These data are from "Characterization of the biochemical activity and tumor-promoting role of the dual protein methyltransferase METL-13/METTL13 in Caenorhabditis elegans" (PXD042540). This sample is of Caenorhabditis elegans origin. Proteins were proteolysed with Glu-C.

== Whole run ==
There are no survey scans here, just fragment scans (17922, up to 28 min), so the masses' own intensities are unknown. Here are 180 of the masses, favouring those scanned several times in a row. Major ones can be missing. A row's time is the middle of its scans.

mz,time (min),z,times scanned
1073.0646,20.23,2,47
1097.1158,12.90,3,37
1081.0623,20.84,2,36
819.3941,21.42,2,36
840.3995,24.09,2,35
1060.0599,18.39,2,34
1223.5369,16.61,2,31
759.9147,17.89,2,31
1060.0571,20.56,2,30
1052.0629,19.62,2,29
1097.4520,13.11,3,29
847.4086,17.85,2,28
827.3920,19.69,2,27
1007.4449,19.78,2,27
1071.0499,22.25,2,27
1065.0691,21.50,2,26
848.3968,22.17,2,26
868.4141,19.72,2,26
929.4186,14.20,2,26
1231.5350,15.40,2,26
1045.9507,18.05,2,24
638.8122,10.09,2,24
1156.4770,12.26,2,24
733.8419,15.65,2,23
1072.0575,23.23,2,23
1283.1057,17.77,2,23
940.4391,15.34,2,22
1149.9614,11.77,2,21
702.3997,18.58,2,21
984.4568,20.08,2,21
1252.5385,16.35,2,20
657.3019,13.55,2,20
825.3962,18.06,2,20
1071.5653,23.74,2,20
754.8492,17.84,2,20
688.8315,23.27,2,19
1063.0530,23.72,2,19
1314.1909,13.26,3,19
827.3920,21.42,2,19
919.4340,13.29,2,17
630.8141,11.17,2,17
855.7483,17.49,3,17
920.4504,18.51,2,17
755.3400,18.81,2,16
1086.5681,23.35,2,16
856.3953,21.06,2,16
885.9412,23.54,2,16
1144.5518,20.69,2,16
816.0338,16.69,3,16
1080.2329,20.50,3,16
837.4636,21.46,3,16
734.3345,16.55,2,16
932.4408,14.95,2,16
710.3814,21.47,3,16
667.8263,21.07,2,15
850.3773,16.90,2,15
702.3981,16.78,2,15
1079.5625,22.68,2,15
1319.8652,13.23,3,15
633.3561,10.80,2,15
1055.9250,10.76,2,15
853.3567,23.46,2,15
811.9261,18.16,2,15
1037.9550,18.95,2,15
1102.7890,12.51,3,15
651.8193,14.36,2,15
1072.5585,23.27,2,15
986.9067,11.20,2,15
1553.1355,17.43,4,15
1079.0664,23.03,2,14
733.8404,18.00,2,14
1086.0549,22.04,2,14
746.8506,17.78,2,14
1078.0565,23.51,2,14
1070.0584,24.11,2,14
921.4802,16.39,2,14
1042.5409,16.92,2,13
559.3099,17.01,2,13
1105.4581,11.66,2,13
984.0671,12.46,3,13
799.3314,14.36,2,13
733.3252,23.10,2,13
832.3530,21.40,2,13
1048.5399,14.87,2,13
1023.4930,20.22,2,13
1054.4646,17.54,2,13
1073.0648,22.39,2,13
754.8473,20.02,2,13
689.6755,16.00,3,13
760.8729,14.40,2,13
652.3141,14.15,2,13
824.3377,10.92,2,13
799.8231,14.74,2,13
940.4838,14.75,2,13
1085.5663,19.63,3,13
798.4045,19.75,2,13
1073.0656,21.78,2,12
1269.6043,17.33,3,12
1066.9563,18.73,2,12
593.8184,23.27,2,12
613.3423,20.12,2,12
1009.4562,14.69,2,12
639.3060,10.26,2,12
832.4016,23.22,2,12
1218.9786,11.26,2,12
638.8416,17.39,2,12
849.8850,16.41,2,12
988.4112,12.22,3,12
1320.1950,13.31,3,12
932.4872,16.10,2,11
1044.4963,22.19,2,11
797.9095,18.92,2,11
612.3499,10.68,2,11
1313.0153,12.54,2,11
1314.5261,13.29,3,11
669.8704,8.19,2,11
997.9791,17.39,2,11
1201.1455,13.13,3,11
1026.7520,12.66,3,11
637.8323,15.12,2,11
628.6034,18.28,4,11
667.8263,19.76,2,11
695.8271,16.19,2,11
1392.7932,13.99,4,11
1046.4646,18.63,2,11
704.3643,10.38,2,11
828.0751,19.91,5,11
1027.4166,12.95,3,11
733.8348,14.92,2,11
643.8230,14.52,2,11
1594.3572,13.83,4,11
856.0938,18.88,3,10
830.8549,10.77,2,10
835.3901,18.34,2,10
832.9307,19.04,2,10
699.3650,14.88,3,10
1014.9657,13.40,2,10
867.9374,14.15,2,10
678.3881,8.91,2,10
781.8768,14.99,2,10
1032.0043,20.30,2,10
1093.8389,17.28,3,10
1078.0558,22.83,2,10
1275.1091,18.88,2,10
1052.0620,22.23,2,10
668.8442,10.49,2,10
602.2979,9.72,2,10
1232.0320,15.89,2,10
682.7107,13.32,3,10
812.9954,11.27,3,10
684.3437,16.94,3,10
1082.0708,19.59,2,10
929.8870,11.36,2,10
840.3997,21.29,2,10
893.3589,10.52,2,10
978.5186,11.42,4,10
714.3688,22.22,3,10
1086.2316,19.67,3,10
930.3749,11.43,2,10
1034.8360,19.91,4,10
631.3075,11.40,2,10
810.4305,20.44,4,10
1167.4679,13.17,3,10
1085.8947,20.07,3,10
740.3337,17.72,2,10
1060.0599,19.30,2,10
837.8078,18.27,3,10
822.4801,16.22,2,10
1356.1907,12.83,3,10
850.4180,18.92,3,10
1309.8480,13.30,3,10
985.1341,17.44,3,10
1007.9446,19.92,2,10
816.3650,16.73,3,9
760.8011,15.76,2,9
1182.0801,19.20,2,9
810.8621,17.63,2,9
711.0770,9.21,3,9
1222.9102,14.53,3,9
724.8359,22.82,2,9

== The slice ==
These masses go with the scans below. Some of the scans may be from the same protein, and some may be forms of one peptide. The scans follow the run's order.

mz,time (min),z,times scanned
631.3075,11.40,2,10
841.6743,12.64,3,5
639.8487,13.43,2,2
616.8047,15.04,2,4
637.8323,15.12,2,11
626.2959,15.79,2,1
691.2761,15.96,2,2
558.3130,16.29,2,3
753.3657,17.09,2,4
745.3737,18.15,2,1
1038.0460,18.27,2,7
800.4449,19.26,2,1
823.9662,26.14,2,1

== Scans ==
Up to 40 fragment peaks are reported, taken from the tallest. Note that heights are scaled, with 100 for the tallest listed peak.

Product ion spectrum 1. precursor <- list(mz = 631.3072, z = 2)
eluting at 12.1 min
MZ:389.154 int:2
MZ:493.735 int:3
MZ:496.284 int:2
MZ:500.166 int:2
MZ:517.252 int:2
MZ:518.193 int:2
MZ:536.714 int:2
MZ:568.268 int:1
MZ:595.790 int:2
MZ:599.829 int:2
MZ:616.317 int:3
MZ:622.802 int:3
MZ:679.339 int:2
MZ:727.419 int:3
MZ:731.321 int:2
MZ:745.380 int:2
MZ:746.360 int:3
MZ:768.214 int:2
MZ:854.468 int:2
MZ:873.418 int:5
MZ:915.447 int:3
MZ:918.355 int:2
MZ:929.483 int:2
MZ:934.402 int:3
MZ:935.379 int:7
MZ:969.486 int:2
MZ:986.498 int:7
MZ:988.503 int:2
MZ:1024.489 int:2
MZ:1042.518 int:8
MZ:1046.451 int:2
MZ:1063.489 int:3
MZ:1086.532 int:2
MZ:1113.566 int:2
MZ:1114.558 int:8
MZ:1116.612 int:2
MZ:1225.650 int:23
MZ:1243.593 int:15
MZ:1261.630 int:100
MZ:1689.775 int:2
Proposed peptide: MEQKVEQLQE [90%]
From: Vitellogenin-5 (vit-5, P06125)
Marked peaks:
mz,ion
389.154,b3
517.252,b4
616.317,b5
622.802,parent-17^2
745.380,y6
873.418,b7
969.486,b8-17
986.498,b8
1113.566,y9-17
1114.558,b9

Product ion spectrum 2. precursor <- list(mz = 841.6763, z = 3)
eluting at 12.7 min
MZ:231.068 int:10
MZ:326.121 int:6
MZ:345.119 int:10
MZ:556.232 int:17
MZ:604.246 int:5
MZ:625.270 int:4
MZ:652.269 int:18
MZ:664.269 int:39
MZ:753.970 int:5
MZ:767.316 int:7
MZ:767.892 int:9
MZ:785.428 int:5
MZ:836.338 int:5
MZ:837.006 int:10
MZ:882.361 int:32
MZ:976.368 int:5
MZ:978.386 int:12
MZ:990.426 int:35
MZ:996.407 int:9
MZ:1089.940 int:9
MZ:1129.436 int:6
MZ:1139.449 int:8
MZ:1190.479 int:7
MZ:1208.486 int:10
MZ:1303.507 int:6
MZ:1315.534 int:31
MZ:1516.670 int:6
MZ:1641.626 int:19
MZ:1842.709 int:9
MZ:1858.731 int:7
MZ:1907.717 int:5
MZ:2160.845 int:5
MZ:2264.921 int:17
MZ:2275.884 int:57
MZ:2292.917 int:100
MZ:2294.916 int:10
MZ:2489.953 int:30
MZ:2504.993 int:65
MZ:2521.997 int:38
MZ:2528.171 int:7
Proposed peptide: AESNM[Oxidation]NDLVSEYQQYQEAAADE via the M+2 peak [15%] / AESNM[Oxidation]NDLVSEYQQ[Deamidated]YQEAAADE via the M+1 peak [10%] / AESNM[Oxidation]NDLVSEYQ[Deamidated]QYQEAAADE via the M+1 peak [5%] / AESNM[Oxidation]NDLVSEYQQYQ[Deamidated]EAAADE via the M+1 peak [5%]
From: Tubulin beta-1 chain (mec-7, P12456), if the peptide is right
Marked peaks for the leading candidate:
mz,ion
990.426,b9
1315.534,y11

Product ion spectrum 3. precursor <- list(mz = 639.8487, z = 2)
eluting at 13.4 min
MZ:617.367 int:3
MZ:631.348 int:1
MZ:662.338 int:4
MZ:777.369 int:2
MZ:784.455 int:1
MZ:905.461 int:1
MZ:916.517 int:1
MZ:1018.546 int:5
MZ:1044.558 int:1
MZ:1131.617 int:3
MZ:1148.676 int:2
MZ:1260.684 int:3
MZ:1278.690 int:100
Proposed peptide: FLLKDPTTKSE [99%]
From: Hydroxysteroid dehydrogenase-like protein 2 (dhs-6, Q09979)
Marked peaks:
mz,ion
617.367,b5
662.338,y6
777.369,y7
905.461,y8
916.517,b8
1018.546,y9

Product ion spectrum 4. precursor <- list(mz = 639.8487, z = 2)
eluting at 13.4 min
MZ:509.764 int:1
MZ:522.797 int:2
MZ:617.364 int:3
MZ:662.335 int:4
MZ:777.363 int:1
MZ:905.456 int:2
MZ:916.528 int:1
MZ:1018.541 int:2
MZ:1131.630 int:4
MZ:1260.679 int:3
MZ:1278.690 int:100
Same precursor as scan 3 and at about the same time. The peaks in common include scan 3's b5, y6, y7, y8 and y9.
Proposed peptide: FLLKDPTTKSE [90%]
From: Hydroxysteroid dehydrogenase-like protein 2 (dhs-6, Q09979)
Marked peaks:
mz,ion
617.364,b5
662.335,y6
777.363,y7
905.456,y8
1018.541,y9
1131.630,b10
1278.690,parent

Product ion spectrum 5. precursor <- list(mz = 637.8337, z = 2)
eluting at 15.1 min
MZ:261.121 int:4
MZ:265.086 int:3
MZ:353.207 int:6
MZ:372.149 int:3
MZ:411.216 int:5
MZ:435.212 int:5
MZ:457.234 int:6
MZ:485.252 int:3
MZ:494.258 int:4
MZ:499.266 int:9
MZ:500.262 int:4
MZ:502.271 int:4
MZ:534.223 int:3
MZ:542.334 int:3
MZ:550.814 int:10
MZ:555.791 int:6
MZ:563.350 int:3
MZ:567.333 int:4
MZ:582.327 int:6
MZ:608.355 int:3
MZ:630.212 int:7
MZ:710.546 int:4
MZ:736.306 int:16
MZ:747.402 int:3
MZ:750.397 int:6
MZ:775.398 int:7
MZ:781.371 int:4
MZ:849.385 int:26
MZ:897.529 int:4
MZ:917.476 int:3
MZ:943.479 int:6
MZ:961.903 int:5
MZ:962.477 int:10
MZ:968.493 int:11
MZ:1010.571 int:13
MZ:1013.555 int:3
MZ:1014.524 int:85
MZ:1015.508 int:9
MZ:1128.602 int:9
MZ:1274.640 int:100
Proposed peptide: no peptide assigned

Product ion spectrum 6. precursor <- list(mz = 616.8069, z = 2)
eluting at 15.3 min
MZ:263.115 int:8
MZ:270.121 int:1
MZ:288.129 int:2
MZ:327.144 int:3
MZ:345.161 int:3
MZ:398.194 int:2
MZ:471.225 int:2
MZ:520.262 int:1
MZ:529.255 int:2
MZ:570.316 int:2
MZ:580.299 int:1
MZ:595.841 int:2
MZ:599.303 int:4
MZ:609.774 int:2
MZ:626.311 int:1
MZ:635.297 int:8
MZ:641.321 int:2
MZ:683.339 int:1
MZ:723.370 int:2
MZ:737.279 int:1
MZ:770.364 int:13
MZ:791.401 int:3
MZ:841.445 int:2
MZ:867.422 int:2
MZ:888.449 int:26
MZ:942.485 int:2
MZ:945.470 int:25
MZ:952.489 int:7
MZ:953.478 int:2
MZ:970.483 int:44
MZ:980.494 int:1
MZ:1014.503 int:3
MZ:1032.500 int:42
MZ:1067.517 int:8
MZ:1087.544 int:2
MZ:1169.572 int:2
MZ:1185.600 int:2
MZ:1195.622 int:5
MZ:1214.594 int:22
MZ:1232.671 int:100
Proposed peptide: unknown

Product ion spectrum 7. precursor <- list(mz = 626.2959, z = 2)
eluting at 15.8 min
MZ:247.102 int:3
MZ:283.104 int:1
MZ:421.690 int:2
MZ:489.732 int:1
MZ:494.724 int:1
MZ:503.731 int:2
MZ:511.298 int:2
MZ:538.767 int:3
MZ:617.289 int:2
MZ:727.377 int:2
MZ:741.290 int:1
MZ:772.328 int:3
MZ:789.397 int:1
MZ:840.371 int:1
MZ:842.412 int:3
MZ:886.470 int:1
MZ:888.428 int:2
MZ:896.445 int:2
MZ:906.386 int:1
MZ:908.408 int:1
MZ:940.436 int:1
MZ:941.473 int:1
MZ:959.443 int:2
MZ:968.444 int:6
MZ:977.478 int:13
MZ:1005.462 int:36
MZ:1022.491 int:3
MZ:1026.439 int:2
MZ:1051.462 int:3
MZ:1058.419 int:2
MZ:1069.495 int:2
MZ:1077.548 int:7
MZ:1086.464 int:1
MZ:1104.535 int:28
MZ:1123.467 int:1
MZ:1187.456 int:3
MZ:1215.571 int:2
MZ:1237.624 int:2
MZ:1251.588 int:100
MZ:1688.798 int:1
Proposed peptide: PKWVDTDYVE [99%]
From: Large ribosomal subunit protein mL38 (mrpl-38, Q9BL86)
Marked peaks:
mz,ion
494.724,b8-17^2
511.298,b4
617.289,parent-18^2
727.377,b6
741.290,y6
840.371,y7
842.412,b7
1005.462,b8
1026.439,y8
1104.535,b9
1251.588,parent

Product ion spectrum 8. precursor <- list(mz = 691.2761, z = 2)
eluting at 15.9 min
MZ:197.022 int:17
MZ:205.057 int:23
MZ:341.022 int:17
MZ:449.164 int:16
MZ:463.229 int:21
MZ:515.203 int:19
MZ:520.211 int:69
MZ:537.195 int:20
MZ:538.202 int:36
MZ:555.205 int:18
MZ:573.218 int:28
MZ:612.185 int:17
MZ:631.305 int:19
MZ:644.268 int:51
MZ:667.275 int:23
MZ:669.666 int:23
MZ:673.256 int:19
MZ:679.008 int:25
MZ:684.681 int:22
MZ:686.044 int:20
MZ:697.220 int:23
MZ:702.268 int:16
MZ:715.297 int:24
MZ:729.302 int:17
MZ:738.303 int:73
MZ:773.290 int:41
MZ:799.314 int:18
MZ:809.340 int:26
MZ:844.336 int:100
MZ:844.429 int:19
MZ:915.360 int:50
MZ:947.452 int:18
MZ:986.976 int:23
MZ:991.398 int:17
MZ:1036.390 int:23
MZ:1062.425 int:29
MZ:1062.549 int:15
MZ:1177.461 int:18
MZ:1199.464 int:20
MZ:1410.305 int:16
Proposed peptide: AAADEDAAEAFDGE [99%]
From: Tubulin beta-1 chain (mec-7, P12456)
Marked peaks:
mz,ion
449.164,y4-18
520.211,y5-18
555.205,b6-18
573.218,b6
715.297,b8
738.303,y7
809.340,y8
844.336,b9
915.360,b10
1062.425,b11
1177.461,b12

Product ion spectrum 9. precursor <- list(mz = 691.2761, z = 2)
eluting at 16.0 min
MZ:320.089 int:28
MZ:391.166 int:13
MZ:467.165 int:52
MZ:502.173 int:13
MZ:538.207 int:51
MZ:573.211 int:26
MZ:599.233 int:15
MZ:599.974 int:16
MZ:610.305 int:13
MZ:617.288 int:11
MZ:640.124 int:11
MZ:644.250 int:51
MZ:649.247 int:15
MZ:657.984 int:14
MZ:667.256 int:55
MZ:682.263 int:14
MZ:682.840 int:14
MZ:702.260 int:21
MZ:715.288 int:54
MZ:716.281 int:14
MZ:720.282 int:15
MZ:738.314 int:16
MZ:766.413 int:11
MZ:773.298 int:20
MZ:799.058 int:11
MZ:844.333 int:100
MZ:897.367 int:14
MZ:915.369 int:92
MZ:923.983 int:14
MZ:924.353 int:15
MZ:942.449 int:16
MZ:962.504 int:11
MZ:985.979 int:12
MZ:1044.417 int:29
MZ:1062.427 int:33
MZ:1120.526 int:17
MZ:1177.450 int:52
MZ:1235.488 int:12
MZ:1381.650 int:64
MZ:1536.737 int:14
The same precursor as scan 8 and at about the same time. Shared peaks include scan 8's b6, b8, b9, b10, b11 and b12.
Proposed peptide: AAADEDAAEAFDGE [99%]
From: Tubulin beta-1 chain (mec-7, P12456)
Marked peaks:
mz,ion
538.207,y5
573.211,b6
644.250,b7
649.247,y6-18
667.256,y6
682.263,parent-18^2
715.288,b8
720.282,y7-18
844.333,b9
897.367,b10-18
915.369,b10
924.353,y9
1044.417,b11-18
1062.427,b11
1177.450,b12

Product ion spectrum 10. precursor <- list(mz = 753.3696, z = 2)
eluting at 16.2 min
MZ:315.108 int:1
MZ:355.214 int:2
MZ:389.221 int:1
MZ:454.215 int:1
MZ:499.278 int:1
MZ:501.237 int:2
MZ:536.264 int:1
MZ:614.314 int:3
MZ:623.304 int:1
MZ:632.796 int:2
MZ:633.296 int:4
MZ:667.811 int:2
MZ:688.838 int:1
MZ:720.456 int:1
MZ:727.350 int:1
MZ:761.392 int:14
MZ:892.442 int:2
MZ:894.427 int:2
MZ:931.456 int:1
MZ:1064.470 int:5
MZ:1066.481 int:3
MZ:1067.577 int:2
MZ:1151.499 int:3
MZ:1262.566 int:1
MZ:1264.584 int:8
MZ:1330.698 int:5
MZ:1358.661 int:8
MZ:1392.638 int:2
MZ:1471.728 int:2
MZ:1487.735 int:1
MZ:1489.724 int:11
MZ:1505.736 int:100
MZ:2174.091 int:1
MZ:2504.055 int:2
Proposed peptide: LQISGDMPGAM[Oxidation]KLE [98%]
From: Hydroxysteroid dehydrogenase-like protein 2 (dhs-6, Q09979)
Marked peaks:
mz,ion
389.221,internal M[Oxidation]KL
499.278,b5
536.264,y4
614.314,b6
623.304,b12^2
632.796,y12^2
727.350,b7-18
761.392,y7
892.442,y8
1064.470,y10
1151.499,y11
1264.584,y12
1358.661,b13
1392.638,y13
1505.736,parent

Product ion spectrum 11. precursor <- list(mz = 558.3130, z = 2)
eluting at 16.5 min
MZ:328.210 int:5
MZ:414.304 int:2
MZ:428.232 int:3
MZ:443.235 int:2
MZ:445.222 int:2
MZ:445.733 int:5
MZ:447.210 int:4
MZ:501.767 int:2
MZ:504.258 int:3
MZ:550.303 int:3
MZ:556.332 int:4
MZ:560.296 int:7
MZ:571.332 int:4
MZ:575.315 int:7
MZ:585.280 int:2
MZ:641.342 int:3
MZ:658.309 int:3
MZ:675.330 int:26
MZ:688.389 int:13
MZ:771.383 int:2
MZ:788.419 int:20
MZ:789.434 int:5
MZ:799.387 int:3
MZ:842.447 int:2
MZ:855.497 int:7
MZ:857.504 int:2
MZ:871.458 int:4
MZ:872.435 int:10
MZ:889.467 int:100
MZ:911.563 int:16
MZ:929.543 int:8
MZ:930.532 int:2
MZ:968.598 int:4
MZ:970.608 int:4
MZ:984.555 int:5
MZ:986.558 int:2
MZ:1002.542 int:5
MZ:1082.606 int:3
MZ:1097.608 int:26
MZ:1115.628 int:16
Proposed peptide: IITLDLKNGE [99%]
From: Hydroxysteroid dehydrogenase-like protein 2 (dhs-6, Q09979)
Marked peaks:
mz,ion
501.767,y9^2
556.332,b5
560.296,y5
658.309,y6-17
675.330,y6
771.383,y7-17
788.419,y7
871.458,y8-18
872.435,y8-17
889.467,y8
911.563,b8
984.555,y9-18
1002.542,y9
1115.628,parent

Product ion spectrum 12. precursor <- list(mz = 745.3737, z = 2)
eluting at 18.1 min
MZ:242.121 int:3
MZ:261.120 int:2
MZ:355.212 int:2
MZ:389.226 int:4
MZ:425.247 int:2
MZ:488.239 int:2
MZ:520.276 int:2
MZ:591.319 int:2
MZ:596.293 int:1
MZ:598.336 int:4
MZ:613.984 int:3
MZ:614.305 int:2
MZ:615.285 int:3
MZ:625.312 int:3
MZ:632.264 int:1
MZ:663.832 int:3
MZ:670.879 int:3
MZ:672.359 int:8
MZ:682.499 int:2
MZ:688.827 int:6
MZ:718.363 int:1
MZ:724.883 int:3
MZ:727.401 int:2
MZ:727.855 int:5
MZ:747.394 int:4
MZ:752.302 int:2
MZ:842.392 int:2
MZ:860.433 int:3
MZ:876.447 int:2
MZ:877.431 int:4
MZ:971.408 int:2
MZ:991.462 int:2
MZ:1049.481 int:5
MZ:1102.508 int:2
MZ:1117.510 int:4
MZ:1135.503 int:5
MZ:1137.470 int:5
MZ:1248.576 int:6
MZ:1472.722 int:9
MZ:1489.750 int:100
Against scan 10, the neutral mass is about 15.99 Da lighter. Recurring here: scan 10's b6. Moved by the same mass: scan 10's y4 to 520.276, y8 to 876.447, y11 to 1135.503, y12 to 1248.576.
Proposed peptide: LQISGDMPGAMKLE [99%]
From: Hydroxysteroid dehydrogenase-like protein 2 (dhs-6, Q09979)
Marked peaks:
mz,ion
425.247,b4-17
520.276,y4
591.319,y5
596.293,b6-18
614.305,b6
688.827,y13^2
842.392,b8
876.447,y8
991.462,y9
1117.510,y11-18
1135.503,y11
1248.576,y12

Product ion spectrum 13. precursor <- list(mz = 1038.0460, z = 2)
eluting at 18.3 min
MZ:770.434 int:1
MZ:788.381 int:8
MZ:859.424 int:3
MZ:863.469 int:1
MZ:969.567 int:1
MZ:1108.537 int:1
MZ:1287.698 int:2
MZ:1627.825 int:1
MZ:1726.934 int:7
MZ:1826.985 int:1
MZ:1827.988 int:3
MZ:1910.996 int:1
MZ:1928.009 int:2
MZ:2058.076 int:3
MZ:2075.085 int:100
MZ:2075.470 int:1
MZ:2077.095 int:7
Proposed peptide: unassigned

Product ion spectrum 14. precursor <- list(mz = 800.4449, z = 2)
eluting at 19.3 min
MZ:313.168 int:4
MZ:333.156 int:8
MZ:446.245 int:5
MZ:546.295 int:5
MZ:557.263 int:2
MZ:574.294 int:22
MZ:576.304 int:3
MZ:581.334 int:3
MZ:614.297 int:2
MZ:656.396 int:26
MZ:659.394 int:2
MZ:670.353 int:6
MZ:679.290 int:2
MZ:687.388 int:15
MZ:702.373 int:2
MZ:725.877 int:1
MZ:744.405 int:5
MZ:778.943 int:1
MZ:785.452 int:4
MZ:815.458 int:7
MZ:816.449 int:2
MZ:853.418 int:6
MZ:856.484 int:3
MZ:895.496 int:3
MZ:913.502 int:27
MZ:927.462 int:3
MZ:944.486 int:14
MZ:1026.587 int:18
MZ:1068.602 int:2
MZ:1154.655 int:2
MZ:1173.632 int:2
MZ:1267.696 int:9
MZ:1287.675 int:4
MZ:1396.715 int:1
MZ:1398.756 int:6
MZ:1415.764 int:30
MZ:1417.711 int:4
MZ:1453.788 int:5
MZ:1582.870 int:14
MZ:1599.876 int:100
Proposed peptide: AIQNFIGAEPLIKGE [99%]
From: Aspartic protease 4 (asp-4, Q21966)
Marked peaks:
mz,ion
557.263,b5-17
574.294,b5
656.396,y6
659.394,a6
670.353,b6-17
687.388,b6
744.405,b7
785.452,y7
856.484,y8
895.496,y9-18
913.502,y9
927.462,b9-17
944.486,b9
1026.587,y10
1173.632,y11
1267.696,b12
1287.675,y12
1415.764,y13
1599.876,parent

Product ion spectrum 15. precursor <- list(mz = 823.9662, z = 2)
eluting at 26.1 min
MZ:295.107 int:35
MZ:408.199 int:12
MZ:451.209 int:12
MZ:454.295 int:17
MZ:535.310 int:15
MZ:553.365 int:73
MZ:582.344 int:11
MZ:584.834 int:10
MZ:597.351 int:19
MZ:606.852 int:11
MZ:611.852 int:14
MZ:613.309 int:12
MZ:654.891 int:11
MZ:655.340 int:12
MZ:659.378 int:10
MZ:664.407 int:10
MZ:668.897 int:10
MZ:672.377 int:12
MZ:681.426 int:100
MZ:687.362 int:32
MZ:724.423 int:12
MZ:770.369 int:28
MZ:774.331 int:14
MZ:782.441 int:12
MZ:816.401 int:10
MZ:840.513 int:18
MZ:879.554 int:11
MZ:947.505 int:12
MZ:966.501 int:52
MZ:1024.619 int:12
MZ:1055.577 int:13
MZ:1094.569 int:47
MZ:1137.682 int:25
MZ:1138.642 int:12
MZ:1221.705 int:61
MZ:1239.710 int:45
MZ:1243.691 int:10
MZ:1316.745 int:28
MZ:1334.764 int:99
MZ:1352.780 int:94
Proposed peptide: IAVLGVQPVFNTLFE [99%]
From: Aspartic protease 4 (asp-4, Q21966)
Marked peaks:
mz,ion
454.295,b5
553.365,b6
664.407,b7-17
681.426,b7
770.369,y6
966.501,y8
1024.619,b10
1094.569,y9
1138.642,b11
1221.705,b12-18
1239.710,b12
1334.764,b13-18
1352.780,b13

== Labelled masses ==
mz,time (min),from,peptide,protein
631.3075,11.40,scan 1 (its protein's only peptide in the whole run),MEQKVEQLQE,vit-5 (rests on one peptide)
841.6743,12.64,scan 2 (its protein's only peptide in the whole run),AESNM[Oxidation]NDLVSEYQQYQEAAADE via the M+2 peak (only a guess),"mec-7, if the peptide is right (rests on one peptide)"
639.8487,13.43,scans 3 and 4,FLLKDPTTKSE,dhs-6
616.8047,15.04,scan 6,not assigned,-
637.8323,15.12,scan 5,not assigned,-
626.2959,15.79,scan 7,PKWVDTDYVE,mrpl-38
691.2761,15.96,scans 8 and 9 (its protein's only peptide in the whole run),AAADEDAAEAFDGE,mec-7 (rests on one peptide)
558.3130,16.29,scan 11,IITLDLKNGE,dhs-6
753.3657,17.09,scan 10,LQISGDMPGAM[Oxidation]KLE,dhs-6
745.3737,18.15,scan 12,LQISGDMPGAMKLE,dhs-6
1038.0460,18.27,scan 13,not assigned,-
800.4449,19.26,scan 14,AIQNFIGAEPLIKGE,asp-4
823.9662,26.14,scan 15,IAVLGVQPVFNTLFE,asp-4

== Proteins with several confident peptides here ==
- Scans 3, 4, 10, 11 and 12: 3 peptides of Hydroxysteroid dehydrogenase-like protein 2 (dhs-6, Q09979). These scans cover residues 331-341, 343-352 and 394-407 of its 418 residues.
- Scans 14 and 15: 2 peptides of Aspartic protease 4 (asp-4, Q21966). These scans cover residues 210-224 and 313-327 of its 444 residues.